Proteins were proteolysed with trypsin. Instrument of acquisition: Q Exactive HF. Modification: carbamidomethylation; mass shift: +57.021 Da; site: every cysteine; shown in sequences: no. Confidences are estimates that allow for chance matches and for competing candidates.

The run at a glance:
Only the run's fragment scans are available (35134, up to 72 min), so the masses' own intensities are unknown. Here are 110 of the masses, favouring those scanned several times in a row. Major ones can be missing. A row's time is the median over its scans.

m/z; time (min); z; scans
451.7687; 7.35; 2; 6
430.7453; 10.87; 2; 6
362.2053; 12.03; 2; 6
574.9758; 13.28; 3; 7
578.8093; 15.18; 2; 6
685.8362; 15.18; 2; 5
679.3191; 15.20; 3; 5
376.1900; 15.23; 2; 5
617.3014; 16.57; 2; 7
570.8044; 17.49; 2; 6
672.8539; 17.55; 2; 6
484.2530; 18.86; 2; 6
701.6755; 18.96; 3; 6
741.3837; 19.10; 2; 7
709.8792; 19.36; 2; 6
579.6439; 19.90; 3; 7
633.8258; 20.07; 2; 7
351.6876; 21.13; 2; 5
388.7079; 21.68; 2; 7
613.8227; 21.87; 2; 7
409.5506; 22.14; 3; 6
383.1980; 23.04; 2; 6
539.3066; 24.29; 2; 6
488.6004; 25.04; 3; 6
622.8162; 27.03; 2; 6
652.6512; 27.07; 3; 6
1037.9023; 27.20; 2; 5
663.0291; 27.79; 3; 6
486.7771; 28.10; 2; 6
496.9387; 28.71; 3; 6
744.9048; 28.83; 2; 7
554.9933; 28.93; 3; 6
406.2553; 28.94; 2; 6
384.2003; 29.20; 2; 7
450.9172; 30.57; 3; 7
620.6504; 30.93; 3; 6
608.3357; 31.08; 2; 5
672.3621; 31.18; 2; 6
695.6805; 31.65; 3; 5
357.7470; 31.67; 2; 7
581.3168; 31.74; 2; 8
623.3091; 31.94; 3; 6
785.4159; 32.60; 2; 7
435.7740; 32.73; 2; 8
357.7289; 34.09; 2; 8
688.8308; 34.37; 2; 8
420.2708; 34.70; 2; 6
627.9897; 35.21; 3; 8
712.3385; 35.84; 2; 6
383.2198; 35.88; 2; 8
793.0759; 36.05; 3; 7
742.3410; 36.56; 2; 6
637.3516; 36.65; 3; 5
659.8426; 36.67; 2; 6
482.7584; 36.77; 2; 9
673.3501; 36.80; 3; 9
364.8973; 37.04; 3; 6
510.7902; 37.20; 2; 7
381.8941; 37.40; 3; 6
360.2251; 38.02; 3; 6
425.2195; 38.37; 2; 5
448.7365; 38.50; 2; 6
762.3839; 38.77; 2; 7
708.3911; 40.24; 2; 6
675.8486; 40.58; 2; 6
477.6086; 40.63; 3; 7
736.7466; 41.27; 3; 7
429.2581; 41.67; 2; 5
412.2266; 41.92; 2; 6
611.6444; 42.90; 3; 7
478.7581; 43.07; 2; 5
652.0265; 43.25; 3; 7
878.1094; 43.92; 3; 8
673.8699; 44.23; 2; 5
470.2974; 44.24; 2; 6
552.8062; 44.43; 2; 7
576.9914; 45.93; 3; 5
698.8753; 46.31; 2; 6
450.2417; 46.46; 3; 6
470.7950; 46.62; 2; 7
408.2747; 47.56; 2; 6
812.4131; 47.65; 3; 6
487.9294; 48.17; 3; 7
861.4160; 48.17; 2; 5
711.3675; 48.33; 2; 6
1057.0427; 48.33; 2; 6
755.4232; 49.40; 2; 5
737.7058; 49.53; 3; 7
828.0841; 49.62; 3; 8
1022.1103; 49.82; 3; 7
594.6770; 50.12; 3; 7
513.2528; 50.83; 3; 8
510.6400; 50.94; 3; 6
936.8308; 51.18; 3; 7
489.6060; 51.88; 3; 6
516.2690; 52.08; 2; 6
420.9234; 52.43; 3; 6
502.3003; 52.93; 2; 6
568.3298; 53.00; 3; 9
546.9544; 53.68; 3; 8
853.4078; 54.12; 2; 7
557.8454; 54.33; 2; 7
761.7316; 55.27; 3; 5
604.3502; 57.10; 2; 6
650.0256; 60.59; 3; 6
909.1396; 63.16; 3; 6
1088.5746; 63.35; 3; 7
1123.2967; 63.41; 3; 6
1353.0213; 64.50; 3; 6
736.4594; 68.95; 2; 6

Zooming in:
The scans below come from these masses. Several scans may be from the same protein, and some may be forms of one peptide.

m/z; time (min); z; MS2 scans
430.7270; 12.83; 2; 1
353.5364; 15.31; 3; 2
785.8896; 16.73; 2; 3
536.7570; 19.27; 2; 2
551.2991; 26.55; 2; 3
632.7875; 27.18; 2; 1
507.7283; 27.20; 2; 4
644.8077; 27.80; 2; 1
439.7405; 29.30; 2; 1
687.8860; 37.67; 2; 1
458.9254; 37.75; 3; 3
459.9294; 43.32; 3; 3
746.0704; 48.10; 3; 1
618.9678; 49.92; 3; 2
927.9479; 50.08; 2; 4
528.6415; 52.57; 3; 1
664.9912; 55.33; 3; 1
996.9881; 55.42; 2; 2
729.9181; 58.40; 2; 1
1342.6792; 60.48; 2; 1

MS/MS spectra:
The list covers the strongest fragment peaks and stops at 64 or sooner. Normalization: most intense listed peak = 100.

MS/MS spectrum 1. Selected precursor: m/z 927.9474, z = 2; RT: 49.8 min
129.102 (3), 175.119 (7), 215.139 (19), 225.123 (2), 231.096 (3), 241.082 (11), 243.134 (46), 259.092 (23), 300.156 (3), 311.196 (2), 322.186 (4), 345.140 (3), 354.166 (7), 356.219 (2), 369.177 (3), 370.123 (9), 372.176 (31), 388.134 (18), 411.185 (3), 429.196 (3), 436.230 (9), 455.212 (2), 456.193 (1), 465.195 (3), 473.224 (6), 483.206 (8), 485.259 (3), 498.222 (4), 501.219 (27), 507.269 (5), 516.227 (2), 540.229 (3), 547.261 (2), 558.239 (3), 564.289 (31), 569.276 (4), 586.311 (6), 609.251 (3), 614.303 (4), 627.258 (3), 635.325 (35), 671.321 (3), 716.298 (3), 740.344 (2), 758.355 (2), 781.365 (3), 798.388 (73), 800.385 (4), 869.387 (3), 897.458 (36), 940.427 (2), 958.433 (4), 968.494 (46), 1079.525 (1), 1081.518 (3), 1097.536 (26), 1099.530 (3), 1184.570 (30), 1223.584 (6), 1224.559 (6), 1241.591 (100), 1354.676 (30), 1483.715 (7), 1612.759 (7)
What each peak is:
m/z 175.119: y1
m/z 322.186: y2
m/z 436.230: y3
m/z 507.269: y4
m/z 564.289: y5
m/z 635.325: y6
m/z 798.388: y7
m/z 897.458: y8
m/z 968.494: y9
m/z 1097.536: y10
m/z 1184.570: y11
m/z 1241.591: y12
m/z 1354.676: y13
m/z 1483.715: y14
m/z 1612.759: y15
m/z 243.134: b2
m/z 372.176: b3
m/z 501.219: b4
m/z 614.303: b5
m/z 671.321: b6
m/z 758.355: b7
m/z 958.433: b9
m/z 547.261: y5-NH3
m/z 781.365: y7-NH3
m/z 1079.525: y10-H2O
m/z 1223.584: y12-H2O
m/z 1224.559: y12-NH3
m/z 225.123: b2-H2O
m/z 354.166: b3-H2O
m/z 483.206: b4-H2O
m/z 740.344: b7-H2O
m/z 869.387: b8-H2O
m/z 940.427: b9-H2O
m/z 215.139: a2
m/z 473.224: a4
m/z 586.311: a5
m/z 231.096: internal EE-CO
m/z 241.082: internal EE-H2O
m/z 259.092: internal EE
m/z 300.156: internal ELG
m/z 345.140: internal GSEA
m/z 370.123: internal EEE-H2O
m/z 388.134: internal EEE
m/z 429.196: internal EELG
Top candidate: IEEELGSEAVYAGANFR
Chance of being right: 99%

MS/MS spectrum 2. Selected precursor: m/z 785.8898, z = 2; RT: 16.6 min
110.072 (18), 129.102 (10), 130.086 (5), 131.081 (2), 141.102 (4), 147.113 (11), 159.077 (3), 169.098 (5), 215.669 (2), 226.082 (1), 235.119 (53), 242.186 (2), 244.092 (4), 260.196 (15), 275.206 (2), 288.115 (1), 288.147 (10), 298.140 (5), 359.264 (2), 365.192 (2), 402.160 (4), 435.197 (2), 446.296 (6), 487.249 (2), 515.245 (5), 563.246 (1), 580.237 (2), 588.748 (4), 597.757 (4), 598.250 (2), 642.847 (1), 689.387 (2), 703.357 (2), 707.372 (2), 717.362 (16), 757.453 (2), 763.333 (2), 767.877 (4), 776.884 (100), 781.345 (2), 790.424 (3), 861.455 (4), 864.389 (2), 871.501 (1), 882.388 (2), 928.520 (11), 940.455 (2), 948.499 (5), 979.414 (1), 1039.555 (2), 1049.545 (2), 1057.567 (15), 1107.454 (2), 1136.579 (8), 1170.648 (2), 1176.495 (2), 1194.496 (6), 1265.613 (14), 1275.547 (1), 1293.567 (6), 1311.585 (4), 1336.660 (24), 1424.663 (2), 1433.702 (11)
What each peak is:
m/z 147.113: y1
m/z 260.196: y2
m/z 359.264: y3
m/z 446.296: y4
m/z 689.387: y6
m/z 790.424: y7
m/z 861.455: y8
m/z 948.499: y9
m/z 1049.545: y10
m/z 1136.579: y11
m/z 1265.613: y12
m/z 1336.660: y13
m/z 1433.702: y14
m/z 717.362: y14++
m/z 235.119: b2
m/z 435.197: b4
m/z 781.345: b8
m/z 882.388: b9
m/z 563.246: b11++
m/z 1311.585: b13
m/z 1424.663: b14
m/z 129.102: y1-H2O
m/z 130.086: y1-NH3
m/z 242.186: y2-H2O
m/z 288.147: b3-H2O
m/z 763.333: b8-H2O
m/z 864.389: b9-H2O
m/z 979.414: b10-NH3
m/z 1107.454: b11-H2O
m/z 1194.496: b12-H2O
m/z 597.757: b12-H2O++
m/z 598.250: b12-NH3++
m/z 1293.567: b13-H2O
m/z 776.884: p-H2O++
m/z 131.081: internal SA-CO
m/z 141.102: internal PA-CO
m/z 159.077: internal SA
m/z 169.098: internal PA
m/z 226.082: internal NE-H2O
m/z 244.092: internal NE
m/z 298.140: internal PAE
m/z 110.072: imm H
Top candidate: HPAESTSATNESVLK
Chance of being right: 99%

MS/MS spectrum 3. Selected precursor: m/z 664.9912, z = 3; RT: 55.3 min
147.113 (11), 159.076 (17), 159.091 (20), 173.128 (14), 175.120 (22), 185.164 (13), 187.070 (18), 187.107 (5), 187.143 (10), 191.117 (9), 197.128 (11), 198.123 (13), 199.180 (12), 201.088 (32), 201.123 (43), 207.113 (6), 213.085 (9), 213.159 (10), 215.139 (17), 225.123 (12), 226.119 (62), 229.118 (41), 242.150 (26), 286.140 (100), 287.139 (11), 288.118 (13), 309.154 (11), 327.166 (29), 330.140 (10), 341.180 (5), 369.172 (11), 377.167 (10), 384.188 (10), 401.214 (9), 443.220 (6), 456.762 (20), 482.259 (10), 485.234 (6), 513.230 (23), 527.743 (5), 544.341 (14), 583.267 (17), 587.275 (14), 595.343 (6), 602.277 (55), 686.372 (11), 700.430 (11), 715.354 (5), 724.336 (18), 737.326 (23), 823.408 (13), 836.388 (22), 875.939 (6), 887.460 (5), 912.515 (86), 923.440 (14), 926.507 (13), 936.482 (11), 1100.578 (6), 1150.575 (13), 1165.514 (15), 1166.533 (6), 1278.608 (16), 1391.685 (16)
What each peak is:
m/z 377.167: y4
m/z 602.277: y6
m/z 715.354: y7
m/z 737.326: b6
m/z 369.172: b6++
m/z 836.388: b7
m/z 923.440: b8
m/z 1165.514: b10
m/z 583.267: b10++
m/z 1278.608: b11
m/z 1391.685: b12
m/z 201.088: y2-H2O
m/z 226.119: b2-H2O
m/z 288.118: internal TGE
m/z 309.154: internal PQT-H2O
m/z 327.166: internal PQT
m/z 330.140: internal SNQ
m/z 384.188: internal PQTG
m/z 513.230: internal PQTGE
m/z 159.091: imm W
Top candidate: KDYGSWVSNQLIPQTGEA
Chance of being right: 90%

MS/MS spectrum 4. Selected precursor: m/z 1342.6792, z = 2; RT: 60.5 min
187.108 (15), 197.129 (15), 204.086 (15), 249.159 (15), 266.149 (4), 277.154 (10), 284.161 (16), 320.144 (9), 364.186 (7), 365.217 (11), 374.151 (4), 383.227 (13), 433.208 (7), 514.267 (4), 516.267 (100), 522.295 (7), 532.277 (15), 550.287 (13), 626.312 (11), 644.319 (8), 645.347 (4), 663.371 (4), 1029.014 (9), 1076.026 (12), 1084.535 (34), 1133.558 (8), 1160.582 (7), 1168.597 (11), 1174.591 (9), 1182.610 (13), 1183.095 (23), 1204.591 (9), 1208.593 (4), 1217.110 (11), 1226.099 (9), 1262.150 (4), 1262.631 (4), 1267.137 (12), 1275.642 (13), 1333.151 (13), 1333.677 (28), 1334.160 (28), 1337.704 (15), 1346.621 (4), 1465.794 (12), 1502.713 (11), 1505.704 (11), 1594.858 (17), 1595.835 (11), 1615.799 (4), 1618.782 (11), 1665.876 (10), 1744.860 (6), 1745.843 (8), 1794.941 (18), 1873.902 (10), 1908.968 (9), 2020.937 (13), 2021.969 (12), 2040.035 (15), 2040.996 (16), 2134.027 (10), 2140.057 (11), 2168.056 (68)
What each peak is:
m/z 320.144: y3
m/z 516.267: y5
m/z 2021.969: y17
m/z 1204.591: y21++
m/z 277.154: b2
m/z 364.186: b3
m/z 550.287: b5
m/z 663.371: b6
m/z 2040.996: b17
m/z 1133.558: b19++
m/z 1183.095: b20++
m/z 433.208: b4-H2O
m/z 532.277: b5-H2O
m/z 1076.026: b18-H2O++
m/z 1174.591: b20-NH3++
m/z 1267.137: b22-H2O++
m/z 249.159: a2
m/z 522.295: a5
m/z 1333.677: p-H2O++
m/z 1334.160: p-NH3++
m/z 266.149: internal PVS-H2O
m/z 284.161: internal PVS
m/z 383.227: internal PVSV
Top candidate: YLSSVLFDELRKEAEEMKPVSVD
Chance of being right: 90%

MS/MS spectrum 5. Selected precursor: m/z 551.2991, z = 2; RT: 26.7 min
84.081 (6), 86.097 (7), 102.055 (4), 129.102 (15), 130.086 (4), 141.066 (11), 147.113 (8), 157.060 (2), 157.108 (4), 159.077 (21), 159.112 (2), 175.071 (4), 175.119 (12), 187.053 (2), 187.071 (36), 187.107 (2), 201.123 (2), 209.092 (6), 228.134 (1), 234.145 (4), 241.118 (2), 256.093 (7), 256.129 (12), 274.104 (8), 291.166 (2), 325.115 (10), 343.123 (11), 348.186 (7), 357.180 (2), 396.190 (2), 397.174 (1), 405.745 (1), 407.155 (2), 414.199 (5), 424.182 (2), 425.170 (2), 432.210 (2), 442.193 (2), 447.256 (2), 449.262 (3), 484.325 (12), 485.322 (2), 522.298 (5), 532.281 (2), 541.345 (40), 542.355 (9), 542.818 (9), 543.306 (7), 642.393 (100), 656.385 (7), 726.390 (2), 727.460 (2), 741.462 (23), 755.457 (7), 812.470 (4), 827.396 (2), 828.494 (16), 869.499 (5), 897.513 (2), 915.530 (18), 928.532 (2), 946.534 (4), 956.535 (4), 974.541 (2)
What each peak is: none made
Top candidate: not identified

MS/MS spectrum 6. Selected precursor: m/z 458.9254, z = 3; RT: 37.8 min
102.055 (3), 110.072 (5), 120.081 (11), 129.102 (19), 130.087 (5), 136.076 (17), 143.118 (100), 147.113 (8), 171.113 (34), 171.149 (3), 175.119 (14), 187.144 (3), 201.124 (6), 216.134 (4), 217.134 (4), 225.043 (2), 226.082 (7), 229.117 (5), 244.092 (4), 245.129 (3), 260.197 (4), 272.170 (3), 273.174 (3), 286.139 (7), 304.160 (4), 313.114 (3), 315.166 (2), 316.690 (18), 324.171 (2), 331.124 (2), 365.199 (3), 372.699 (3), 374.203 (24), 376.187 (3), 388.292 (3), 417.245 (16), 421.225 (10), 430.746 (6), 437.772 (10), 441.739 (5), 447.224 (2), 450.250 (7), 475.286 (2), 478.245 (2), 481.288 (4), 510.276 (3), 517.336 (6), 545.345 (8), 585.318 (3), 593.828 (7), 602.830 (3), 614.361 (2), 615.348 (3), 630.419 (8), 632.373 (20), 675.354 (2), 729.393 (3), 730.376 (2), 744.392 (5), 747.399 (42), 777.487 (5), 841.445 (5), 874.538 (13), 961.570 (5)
What each peak is:
m/z 147.113: y1
m/z 260.197: y2
m/z 388.292: y3
m/z 517.336: y4
m/z 630.419: y5
m/z 777.487: y6
m/z 874.538: y7
m/z 437.772: y7++
m/z 961.570: y8
m/z 481.288: y8++
m/z 602.830: y10++
m/z 171.113: b2
m/z 129.102: y1-H2O
m/z 130.087: y1-NH3
m/z 593.828: y10-H2O++
m/z 143.118: a2
m/z 201.124: internal VE-CO
m/z 217.134: internal PF-CO
m/z 226.082: internal EN-H2O
m/z 229.117: internal VE
m/z 244.092: internal EN
m/z 245.129: internal PF
m/z 313.114: internal ENS-H2O
m/z 331.124: internal ENS
m/z 615.348: internal PFLEK
m/z 102.055: imm E
m/z 120.081: imm F
Top candidate: AVENSPFLEKLK
Chance of being right: 99%

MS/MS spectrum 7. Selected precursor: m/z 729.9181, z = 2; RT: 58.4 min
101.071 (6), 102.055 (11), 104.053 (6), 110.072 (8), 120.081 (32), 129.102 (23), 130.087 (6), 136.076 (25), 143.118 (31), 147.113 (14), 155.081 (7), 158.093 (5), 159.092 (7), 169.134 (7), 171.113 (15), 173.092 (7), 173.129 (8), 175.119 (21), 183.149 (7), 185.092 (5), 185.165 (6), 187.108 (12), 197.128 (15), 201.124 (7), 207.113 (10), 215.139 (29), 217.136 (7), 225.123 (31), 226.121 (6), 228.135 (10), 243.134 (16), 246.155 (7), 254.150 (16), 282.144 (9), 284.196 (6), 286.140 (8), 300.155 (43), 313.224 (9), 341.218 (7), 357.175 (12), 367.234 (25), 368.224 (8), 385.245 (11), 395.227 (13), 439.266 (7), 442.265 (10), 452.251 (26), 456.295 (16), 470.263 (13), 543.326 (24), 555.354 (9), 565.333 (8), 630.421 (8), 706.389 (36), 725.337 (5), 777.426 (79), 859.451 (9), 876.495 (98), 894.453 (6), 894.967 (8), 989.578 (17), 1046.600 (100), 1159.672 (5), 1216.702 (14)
What each peak is:
m/z 246.155: y2
m/z 456.295: y4
m/z 543.326: y5
m/z 706.389: y6
m/z 777.426: y7
m/z 876.495: y8
m/z 989.578: y9
m/z 1046.600: y10
m/z 1216.702: y12
m/z 243.134: b2
m/z 300.155: b3
m/z 470.263: b5
m/z 439.266: y4-NH3
m/z 225.123: b2-H2O
m/z 282.144: b3-H2O
m/z 395.227: b4-H2O
m/z 452.251: b5-H2O
m/z 565.333: b6-H2O
m/z 102.055: a1
m/z 215.139: a2
m/z 442.265: a5
m/z 143.118: internal LG-CO
m/z 171.113: internal LG
m/z 185.092: internal SP
m/z 228.135: internal GIG
m/z 284.196: internal LGI
m/z 341.218: internal LGIG
m/z 136.076: imm Y
Top candidate: ELGIGIVAYSPLGR[+14.0157]
Chance of being right: 25%

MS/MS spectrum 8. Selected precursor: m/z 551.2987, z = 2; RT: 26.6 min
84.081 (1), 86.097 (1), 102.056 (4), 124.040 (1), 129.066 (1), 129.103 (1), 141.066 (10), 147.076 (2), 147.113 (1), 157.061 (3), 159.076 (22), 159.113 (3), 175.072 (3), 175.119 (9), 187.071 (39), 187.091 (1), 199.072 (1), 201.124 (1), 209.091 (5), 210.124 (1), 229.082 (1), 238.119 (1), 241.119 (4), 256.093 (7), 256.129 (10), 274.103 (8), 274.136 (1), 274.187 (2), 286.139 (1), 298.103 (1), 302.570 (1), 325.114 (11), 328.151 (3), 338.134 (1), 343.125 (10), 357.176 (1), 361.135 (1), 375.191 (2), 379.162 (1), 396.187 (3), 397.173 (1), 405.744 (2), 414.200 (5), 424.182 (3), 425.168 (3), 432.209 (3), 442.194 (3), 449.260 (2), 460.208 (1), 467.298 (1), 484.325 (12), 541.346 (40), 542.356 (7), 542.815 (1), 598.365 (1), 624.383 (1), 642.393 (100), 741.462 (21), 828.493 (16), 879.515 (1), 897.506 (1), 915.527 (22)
What each peak is: none made
Top candidate: not identified

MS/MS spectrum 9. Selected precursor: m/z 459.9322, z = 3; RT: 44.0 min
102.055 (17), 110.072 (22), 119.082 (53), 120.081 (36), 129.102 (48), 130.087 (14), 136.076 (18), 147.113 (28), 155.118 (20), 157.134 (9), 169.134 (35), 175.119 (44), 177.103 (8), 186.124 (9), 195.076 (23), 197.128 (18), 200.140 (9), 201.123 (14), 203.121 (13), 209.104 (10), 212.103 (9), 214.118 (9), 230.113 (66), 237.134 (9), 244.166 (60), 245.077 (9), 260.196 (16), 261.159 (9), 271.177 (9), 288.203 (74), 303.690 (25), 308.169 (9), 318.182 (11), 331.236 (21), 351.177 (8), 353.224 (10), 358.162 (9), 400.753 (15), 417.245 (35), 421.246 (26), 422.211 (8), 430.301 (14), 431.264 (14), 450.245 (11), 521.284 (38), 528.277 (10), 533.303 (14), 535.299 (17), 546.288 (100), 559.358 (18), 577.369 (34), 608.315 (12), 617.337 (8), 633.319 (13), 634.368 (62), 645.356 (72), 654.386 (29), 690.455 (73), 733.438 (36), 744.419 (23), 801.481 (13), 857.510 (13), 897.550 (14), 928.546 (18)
What each peak is:
m/z 175.119: y1
m/z 288.203: y2
m/z 417.245: y3
m/z 546.288: y4
m/z 645.356: y5
m/z 744.419: y6
m/z 857.510: y7
m/z 928.546: y8
m/z 533.303: y9++
m/z 214.118: b2
m/z 450.245: b4
m/z 521.284: b5
m/z 634.368: b6
m/z 733.438: b7
m/z 271.177: y2-NH3
m/z 528.277: y4-H2O
m/z 617.337: b6-NH3
m/z 186.124: a2
m/z 308.169: internal VHA
m/z 351.177: internal NVH
m/z 358.162: internal VEE
m/z 102.055: imm E
m/z 110.072: imm H
Top candidate: VNVHALVVEELR
Chance of being right: 99%

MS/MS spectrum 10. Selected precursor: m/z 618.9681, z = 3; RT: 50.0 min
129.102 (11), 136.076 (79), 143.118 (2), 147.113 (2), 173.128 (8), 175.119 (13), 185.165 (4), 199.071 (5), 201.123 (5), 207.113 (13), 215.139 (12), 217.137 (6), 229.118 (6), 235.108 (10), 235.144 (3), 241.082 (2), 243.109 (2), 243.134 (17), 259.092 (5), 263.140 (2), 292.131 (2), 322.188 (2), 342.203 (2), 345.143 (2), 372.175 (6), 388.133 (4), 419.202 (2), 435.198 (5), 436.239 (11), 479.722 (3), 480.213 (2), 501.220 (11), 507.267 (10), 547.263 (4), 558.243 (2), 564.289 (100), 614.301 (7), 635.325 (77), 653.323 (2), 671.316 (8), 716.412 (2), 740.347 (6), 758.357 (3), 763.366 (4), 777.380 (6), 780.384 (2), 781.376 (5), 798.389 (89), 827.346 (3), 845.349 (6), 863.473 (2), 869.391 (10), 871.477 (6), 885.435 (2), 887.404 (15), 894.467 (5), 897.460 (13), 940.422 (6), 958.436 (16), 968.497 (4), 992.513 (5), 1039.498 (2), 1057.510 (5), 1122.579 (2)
Same neutral mass as scan 1, in a different charge state and at about the same time. The peaks in common include scan 1's y1, y2, y4, y5, y6, y7, y8 and y9.
What each peak is:
m/z 175.119: y1
m/z 322.188: y2
m/z 507.267: y4
m/z 564.289: y5
m/z 635.325: y6
m/z 798.389: y7
m/z 897.460: y8
m/z 968.497: y9
m/z 243.134: b2
m/z 372.175: b3
m/z 501.220: b4
m/z 614.301: b5
m/z 758.357: b7
m/z 887.404: b8
m/z 958.436: b9
m/z 1057.510: b10
m/z 419.202: y3-NH3
m/z 547.263: y5-NH3
m/z 740.347: b7-H2O
m/z 869.391: b8-H2O
m/z 940.422: b9-H2O
m/z 1039.498: b10-H2O
m/z 215.139: a2
m/z 207.113: internal YA-CO
m/z 235.108: internal YA
m/z 235.144: internal VY-CO
m/z 241.082: internal EE-H2O
m/z 243.109: internal GAN
m/z 259.092: internal EE
m/z 263.140: internal VY
m/z 292.131: internal YAG
m/z 345.143: internal GSEA
m/z 388.133: internal EEE
m/z 136.076: imm Y
Top candidate: IEEELGSEAVYAGANFR
Chance of being right: 99%

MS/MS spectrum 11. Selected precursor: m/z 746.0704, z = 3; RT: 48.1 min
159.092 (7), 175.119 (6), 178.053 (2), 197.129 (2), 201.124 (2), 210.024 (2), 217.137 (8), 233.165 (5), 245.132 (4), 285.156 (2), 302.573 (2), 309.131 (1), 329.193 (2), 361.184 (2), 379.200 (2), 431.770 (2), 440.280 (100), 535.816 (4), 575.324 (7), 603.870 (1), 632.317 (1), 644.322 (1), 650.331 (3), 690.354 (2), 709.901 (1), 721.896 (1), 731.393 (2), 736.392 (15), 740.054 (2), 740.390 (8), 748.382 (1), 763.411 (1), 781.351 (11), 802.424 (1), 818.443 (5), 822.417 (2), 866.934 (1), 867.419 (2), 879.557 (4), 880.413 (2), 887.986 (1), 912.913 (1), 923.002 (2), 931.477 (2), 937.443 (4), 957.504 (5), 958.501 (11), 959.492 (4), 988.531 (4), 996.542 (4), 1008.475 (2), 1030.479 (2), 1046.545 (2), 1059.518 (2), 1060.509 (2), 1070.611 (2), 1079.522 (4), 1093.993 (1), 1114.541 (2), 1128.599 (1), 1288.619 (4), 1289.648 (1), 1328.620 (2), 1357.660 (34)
What each peak is:
m/z 175.119: y1
m/z 329.193: y3
m/z 879.557: y8
m/z 440.280: y8++
m/z 603.870: y11++
m/z 996.542: y18++
m/z 245.132: b2
m/z 1030.479: b9
m/z 1357.660: b12
m/z 431.770: y8-NH3++
m/z 217.137: a2
m/z 740.390: p-NH3+++
Top candidate: MIMATNRPDVLDPALLRPGR
Chance of being right: 80%

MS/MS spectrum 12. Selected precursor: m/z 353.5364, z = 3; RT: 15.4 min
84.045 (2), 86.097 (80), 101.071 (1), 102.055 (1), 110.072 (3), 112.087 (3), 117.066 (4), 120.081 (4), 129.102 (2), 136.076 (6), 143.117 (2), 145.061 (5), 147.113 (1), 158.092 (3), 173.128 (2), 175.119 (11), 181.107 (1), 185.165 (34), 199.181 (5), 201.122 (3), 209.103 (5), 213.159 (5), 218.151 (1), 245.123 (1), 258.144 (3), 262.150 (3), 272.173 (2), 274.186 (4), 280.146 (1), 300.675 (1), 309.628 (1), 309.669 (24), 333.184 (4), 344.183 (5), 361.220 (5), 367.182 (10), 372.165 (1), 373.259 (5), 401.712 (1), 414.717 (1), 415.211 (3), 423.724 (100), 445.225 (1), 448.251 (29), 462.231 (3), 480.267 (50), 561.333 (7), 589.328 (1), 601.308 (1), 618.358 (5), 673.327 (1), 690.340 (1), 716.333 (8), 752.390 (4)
What each peak is:
m/z 175.119: y1
m/z 333.184: y3
m/z 462.231: y4
m/z 309.669: y5++
m/z 367.182: y6++
m/z 245.123: y6+++
m/z 423.724: y7++
m/z 480.267: y8++
m/z 213.159: b2
m/z 158.092: y1-NH3
m/z 601.308: y5-NH3
m/z 716.333: y6-NH3
m/z 414.717: y7-H2O++
m/z 415.211: y7-NH3++
m/z 185.165: a2
m/z 84.045: imm E-H2O
m/z 86.097: imm L/I
m/z 102.055: imm E
m/z 112.087: imm R-NH3
Top candidate: VILDRETGR
Chance of being right: 99%

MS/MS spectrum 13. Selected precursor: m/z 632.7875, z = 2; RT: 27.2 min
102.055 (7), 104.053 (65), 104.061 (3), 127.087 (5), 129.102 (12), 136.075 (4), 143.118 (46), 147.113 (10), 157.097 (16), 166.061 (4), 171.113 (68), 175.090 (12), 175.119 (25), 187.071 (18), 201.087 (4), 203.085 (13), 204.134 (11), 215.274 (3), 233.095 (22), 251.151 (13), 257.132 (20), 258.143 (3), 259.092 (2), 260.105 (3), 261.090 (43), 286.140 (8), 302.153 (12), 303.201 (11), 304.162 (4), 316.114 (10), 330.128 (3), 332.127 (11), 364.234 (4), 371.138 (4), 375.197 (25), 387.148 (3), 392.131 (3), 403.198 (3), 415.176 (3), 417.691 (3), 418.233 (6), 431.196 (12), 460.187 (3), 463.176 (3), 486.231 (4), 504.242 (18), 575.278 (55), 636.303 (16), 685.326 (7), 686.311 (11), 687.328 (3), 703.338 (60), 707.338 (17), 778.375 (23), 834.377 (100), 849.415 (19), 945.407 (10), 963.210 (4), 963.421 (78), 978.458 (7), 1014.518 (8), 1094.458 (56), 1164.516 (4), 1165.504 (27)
What each peak is:
m/z 175.119: y1
m/z 304.162: y2
m/z 375.197: y3
m/z 504.242: y4
m/z 575.278: y5
m/z 703.338: y6
m/z 834.377: y7
m/z 417.691: y7++
m/z 963.421: y8
m/z 1094.458: y9
m/z 1165.504: y10
m/z 171.113: b2
m/z 302.153: b3
m/z 431.196: b4
m/z 486.231: y4-H2O
m/z 685.326: y6-H2O
m/z 686.311: y6-NH3
m/z 945.407: y8-H2O
m/z 143.118: a2
m/z 403.198: a4
m/z 175.090: internal AM-CO
m/z 201.087: internal AE
m/z 203.085: internal AM
m/z 233.095: internal ME-CO
m/z 260.105: internal MQ
m/z 261.090: internal ME
m/z 330.128: internal EAE
m/z 332.127: internal AME
m/z 392.131: internal MEM
m/z 460.187: internal EMQA
m/z 102.055: imm E
m/z 104.053: imm M
Top candidate: VAMEMQAEAER
Chance of being right: 99%

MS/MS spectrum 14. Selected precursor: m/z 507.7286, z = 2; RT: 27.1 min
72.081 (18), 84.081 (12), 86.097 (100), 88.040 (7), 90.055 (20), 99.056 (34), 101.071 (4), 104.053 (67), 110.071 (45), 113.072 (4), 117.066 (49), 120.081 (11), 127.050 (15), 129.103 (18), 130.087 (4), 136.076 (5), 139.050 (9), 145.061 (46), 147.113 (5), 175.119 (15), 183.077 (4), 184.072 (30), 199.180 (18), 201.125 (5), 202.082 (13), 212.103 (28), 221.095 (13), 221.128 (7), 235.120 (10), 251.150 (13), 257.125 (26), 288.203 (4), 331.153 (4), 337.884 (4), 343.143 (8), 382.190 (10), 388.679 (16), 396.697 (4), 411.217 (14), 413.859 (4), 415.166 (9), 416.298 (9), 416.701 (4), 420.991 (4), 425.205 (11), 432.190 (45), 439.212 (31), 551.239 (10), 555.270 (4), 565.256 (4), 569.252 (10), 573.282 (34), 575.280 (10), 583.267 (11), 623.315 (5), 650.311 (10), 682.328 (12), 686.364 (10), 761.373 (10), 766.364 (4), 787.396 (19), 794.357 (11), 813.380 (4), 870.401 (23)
What each peak is:
m/z 90.055: y1
m/z 221.095: y2
m/z 432.190: y4
m/z 569.252: y5
m/z 682.328: y6
m/z 813.380: y7
m/z 870.401: y8
m/z 145.061: b2
m/z 202.082: b3
m/z 583.267: b6
m/z 794.357: b8
m/z 415.166: y4-NH3
m/z 127.050: b2-H2O
m/z 184.072: b3-H2O
m/z 565.256: b6-H2O
m/z 388.679: b8-H2O++
m/z 117.066: a2
m/z 555.270: a6
m/z 766.364: a8
m/z 212.103: internal PN
m/z 235.120: internal HP
m/z 251.150: internal IH
m/z 343.143: internal PNM
m/z 382.190: internal MIH
m/z 439.212: internal GMIH
m/z 86.097: imm L/I
m/z 104.053: imm M
m/z 110.071: imm H
Top candidate: GSGMIHPNMA
Chance of being right: 99%

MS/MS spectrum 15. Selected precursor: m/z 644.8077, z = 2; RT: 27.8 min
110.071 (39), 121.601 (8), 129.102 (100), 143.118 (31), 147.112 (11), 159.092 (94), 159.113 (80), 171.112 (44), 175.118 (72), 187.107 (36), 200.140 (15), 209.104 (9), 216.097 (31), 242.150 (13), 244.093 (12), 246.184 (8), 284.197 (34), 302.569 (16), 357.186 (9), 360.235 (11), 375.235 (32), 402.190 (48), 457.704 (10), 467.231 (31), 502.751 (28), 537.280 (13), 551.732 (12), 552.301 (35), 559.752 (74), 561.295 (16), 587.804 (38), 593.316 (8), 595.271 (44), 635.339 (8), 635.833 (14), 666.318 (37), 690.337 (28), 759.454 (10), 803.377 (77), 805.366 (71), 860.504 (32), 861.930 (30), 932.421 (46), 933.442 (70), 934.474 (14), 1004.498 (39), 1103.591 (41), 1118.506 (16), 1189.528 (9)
What each peak is:
m/z 175.118: y1
m/z 537.280: y4
m/z 666.318: y5
m/z 803.377: y6
m/z 402.190: y6++
m/z 932.421: y7
m/z 1118.506: y8
m/z 559.752: y8++
m/z 1189.528: y9
m/z 595.271: y9++
m/z 171.112: b2
m/z 357.186: b3
m/z 457.704: y7-H2O++
m/z 143.118: a2
m/z 110.071: imm H
m/z 159.092: imm W
Top candidate: VAWEHEQFSR
Chance of being right: 99%

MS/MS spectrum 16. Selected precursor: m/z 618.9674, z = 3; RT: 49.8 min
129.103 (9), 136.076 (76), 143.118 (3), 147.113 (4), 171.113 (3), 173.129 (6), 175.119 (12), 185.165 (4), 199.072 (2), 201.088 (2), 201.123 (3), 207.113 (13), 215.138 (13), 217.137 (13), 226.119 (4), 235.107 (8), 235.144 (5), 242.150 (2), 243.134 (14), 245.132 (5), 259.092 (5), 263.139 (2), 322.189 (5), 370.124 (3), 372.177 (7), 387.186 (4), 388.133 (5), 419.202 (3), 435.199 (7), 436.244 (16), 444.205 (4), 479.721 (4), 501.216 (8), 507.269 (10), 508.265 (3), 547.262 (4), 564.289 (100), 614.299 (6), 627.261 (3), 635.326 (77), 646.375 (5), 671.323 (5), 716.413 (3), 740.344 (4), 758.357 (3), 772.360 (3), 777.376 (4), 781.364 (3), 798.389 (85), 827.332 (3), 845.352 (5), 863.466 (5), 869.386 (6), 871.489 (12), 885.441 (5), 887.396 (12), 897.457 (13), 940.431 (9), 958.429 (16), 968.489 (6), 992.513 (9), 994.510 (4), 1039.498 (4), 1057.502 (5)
The same neutral mass as scan 1, at another charge and at about the same time. Shared peaks include scan 1's y1, y2, y4, y5, y6, y7, y8 and y9.
What each peak is:
m/z 175.119: y1
m/z 322.189: y2
m/z 507.269: y4
m/z 564.289: y5
m/z 635.326: y6
m/z 798.389: y7
m/z 897.457: y8
m/z 968.489: y9
m/z 243.134: b2
m/z 372.177: b3
m/z 501.216: b4
m/z 614.299: b5
m/z 671.323: b6
m/z 758.357: b7
m/z 887.396: b8
m/z 958.429: b9
m/z 1057.502: b10
m/z 419.202: y3-NH3
m/z 547.262: y5-NH3
m/z 781.364: y7-NH3
m/z 740.344: b7-H2O
m/z 869.386: b8-H2O
m/z 940.431: b9-H2O
m/z 1039.498: b10-H2O
m/z 215.138: a2
m/z 143.118: internal LG-CO
m/z 171.113: internal LG
m/z 201.088: internal EA
m/z 207.113: internal YA-CO
m/z 235.107: internal YA
m/z 235.144: internal VY-CO
m/z 259.092: internal EE
m/z 263.139: internal VY
m/z 370.124: internal EEE-H2O
m/z 387.186: internal ELGS
m/z 388.133: internal EEE
m/z 136.076: imm Y
Top candidate: IEEELGSEAVYAGANFR
Chance of being right: 99%

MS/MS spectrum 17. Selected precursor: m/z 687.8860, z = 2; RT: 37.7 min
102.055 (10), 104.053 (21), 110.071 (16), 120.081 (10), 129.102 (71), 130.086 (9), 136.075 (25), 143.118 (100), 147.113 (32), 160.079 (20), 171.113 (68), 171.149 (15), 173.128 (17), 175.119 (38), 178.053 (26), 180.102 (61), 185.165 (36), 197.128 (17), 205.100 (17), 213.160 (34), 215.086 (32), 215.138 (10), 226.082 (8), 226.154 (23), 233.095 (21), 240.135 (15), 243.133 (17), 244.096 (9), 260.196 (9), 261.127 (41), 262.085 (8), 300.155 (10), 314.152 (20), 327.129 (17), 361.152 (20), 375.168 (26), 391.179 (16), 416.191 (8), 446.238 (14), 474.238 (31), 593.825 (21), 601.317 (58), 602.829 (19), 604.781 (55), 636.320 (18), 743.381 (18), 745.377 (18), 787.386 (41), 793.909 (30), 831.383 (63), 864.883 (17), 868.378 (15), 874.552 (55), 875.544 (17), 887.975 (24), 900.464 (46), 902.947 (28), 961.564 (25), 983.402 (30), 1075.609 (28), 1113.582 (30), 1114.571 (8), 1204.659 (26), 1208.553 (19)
Same neutral mass as scan 6, at another charge and at about the same time. Recurring here: that scan's b2, y1, y2, y7, y8 and y10++.
What each peak is:
m/z 147.113: y1
m/z 260.196: y2
m/z 874.552: y7
m/z 961.564: y8
m/z 1075.609: y9
m/z 1204.659: y10
m/z 602.829: y10++
m/z 171.113: b2
m/z 300.155: b3
m/z 129.102: y1-H2O
m/z 130.086: y1-NH3
m/z 593.825: y10-H2O++
m/z 143.118: a2
m/z 102.055: imm E
m/z 120.081: imm F
Top candidate: AVENSPFLEKLK
Chance of being right: 99%

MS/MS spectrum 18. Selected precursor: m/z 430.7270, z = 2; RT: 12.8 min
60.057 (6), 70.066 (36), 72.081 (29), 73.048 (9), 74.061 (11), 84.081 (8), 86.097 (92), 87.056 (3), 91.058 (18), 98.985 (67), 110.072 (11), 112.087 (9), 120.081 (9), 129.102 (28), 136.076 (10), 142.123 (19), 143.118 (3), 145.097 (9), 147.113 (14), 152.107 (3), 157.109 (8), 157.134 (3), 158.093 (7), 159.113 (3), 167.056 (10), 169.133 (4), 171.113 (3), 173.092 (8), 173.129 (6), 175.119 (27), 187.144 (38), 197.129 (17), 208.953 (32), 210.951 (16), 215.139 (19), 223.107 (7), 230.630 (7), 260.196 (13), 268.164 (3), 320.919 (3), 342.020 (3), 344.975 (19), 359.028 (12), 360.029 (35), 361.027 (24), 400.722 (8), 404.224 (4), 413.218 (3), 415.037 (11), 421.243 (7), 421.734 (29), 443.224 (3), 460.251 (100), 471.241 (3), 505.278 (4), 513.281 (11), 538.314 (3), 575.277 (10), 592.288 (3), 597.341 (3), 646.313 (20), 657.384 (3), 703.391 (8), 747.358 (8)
What each peak is:
m/z 175.119: y1
m/z 460.251: y4
m/z 230.630: y4++
m/z 575.277: y5
m/z 646.313: y6
m/z 747.358: y7
m/z 215.139: b2
m/z 157.109: y1-H2O
m/z 158.093: y1-NH3
m/z 443.224: y4-NH3
m/z 197.129: b2-H2O
m/z 268.164: b3-H2O
m/z 187.144: a2
m/z 145.097: internal TA-CO
m/z 173.092: internal TA
m/z 70.066: imm P
m/z 74.061: imm T
m/z 86.097: imm L/I
m/z 112.087: imm R-NH3
Top candidate: LTADPSTR
Chance of being right: 98%

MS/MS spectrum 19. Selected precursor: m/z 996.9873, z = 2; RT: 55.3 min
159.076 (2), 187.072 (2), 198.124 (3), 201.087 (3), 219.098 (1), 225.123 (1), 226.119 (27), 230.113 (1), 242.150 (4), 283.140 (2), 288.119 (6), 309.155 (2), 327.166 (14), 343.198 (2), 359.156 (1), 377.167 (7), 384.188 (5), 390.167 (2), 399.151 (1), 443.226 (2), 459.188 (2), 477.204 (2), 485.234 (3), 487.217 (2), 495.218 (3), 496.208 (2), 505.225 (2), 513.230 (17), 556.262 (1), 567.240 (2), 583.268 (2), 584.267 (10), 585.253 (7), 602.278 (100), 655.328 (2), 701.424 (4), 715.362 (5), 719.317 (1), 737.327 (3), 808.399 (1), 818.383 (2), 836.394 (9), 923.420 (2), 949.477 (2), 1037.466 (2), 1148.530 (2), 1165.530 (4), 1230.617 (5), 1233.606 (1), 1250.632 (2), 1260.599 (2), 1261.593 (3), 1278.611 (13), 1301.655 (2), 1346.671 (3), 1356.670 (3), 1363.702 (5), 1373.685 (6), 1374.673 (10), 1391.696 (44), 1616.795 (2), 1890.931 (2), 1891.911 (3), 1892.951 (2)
The same neutral mass as scan 3, at another charge and at about the same time. The peaks in common include that scan's b8, b10, b10++, b11, b12, y4, y6 and y7.
What each peak is:
m/z 219.098: y2
m/z 377.167: y4
m/z 505.225: y5
m/z 602.278: y6
m/z 715.362: y7
m/z 737.327: b6
m/z 836.394: b7
m/z 923.420: b8
m/z 1037.466: b9
m/z 1165.530: b10
m/z 583.268: b10++
m/z 1278.611: b11
m/z 1391.696: b12
m/z 1616.795: b14
m/z 201.087: y2-H2O
m/z 359.156: y4-H2O
m/z 487.217: y5-H2O
m/z 584.267: y6-H2O
m/z 585.253: y6-NH3
m/z 226.119: b2-H2O
m/z 390.167: b3-NH3
m/z 719.317: b6-H2O
m/z 818.383: b7-H2O
m/z 1260.599: b11-H2O
m/z 1261.593: b11-NH3
m/z 1373.685: b12-H2O
m/z 1374.673: b12-NH3
m/z 808.399: a7
m/z 1363.702: a12
m/z 159.076: internal TG
m/z 187.072: internal GE
m/z 230.113: internal QT
m/z 242.150: internal QL
m/z 288.119: internal TGE
m/z 309.155: internal PQT-H2O
m/z 327.166: internal PQT
m/z 384.188: internal PQTG
m/z 443.226: internal SNQL
m/z 513.230: internal PQTGE
Top candidate: KDYGSWVSNQLIPQTGEA
Chance of being right: 99%

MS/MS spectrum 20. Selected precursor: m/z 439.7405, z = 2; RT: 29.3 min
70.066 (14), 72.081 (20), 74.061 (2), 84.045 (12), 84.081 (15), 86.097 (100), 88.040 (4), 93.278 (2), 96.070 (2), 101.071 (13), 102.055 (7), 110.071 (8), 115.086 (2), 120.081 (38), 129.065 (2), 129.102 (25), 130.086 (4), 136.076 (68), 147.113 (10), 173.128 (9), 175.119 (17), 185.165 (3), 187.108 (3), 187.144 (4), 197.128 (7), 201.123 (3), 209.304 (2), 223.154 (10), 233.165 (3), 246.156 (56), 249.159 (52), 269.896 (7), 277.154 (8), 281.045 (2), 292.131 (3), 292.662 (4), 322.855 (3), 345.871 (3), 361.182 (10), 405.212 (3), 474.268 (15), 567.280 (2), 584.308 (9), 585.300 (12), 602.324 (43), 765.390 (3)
What each peak is:
m/z 175.119: y1
m/z 246.156: y2
m/z 361.182: y3
m/z 474.268: y4
m/z 602.324: y5
m/z 765.390: y6
m/z 277.154: b2
m/z 405.212: b3
m/z 584.308: y5-H2O
m/z 585.300: y5-NH3
m/z 292.662: y5-H2O++
m/z 249.159: a2
m/z 292.131: internal YQ
m/z 84.045: imm Q-NH3
m/z 86.097: imm L/I
m/z 88.040: imm D
m/z 101.071: imm Q
m/z 136.076: imm Y
Top candidate: LYQLDAR
Chance of being right: 99%

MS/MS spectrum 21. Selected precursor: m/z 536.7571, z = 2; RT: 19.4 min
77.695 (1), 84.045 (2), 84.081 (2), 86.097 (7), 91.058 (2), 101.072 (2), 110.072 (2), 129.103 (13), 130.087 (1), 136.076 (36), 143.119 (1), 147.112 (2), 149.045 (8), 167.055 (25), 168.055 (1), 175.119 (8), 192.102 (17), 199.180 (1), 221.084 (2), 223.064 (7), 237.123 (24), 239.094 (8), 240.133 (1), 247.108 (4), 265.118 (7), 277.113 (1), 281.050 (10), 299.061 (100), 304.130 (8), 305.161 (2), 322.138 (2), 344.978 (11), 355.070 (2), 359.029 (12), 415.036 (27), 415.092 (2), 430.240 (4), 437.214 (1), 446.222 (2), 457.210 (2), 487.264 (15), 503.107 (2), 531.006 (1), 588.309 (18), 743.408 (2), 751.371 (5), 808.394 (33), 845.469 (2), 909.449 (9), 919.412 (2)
What each peak is:
m/z 175.119: y1
m/z 430.240: y4
m/z 487.264: y5
m/z 588.309: y6
m/z 751.371: y7
m/z 808.394: y8
m/z 909.449: y9
m/z 265.118: b2
m/z 322.138: b3
m/z 446.222: y9-H2O++
m/z 247.108: b2-H2O
m/z 304.130: b3-H2O
m/z 237.123: a2
m/z 136.076: imm Y
Top candidate: YTGYTGPSAR
Chance of being right: 99%

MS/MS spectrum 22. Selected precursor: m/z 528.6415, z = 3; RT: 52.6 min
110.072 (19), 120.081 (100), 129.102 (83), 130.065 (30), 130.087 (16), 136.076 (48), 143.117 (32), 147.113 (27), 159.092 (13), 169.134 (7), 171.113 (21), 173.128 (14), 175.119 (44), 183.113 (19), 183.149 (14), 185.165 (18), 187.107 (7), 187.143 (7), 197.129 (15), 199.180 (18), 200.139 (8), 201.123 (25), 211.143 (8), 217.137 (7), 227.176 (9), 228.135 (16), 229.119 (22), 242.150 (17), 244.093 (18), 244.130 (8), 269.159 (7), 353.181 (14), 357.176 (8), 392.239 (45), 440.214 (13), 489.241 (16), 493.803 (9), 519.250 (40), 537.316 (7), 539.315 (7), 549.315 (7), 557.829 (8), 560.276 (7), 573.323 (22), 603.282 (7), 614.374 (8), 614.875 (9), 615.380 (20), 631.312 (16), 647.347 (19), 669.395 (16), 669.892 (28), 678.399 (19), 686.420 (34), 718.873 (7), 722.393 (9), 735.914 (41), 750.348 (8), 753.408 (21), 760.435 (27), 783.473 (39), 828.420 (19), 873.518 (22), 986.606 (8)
What each peak is:
m/z 175.119: y1
m/z 519.250: y5
m/z 647.347: y6
m/z 760.435: y7
m/z 873.518: y8
m/z 986.606: y9
m/z 493.803: y9++
m/z 557.829: y10++
m/z 614.374: y11++
m/z 678.399: y12++
m/z 735.914: y13++
m/z 229.119: b2
m/z 357.176: b3
m/z 549.315: y10-NH3++
m/z 669.395: y12-H2O++
m/z 669.892: y12-NH3++
m/z 201.123: a2
m/z 614.875: y11++ M+1
Top candidate: LDQLQLLIKGSAER
Chance of being right: 99%

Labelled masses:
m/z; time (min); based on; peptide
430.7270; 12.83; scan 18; LTADPSTR
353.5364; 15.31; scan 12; VILDRETGR
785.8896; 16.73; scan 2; HPAESTSATNESVLK
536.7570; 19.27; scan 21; YTGYTGPSAR
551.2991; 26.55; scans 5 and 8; unlabelled
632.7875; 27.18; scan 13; VAMEMQAEAER
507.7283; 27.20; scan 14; GSGMIHPNMA
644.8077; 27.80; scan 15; VAWEHEQFSR
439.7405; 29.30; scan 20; LYQLDAR
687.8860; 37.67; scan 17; AVENSPFLEKLK
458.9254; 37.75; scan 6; AVENSPFLEKLK
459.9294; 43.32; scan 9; VNVHALVVEELR
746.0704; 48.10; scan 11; MIMATNRPDVLDPALLRPGR (uncertain)
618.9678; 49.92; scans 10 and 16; IEEELGSEAVYAGANFR
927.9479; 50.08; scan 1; IEEELGSEAVYAGANFR
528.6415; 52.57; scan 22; LDQLQLLIKGSAER
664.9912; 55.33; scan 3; KDYGSWVSNQLIPQTGEA
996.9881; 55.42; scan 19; KDYGSWVSNQLIPQTGEA
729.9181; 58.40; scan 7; ELGIGIVAYSPLGR[+14.0157] (only a guess)
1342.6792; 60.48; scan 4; YLSSVLFDELRKEAEEMKPVSVD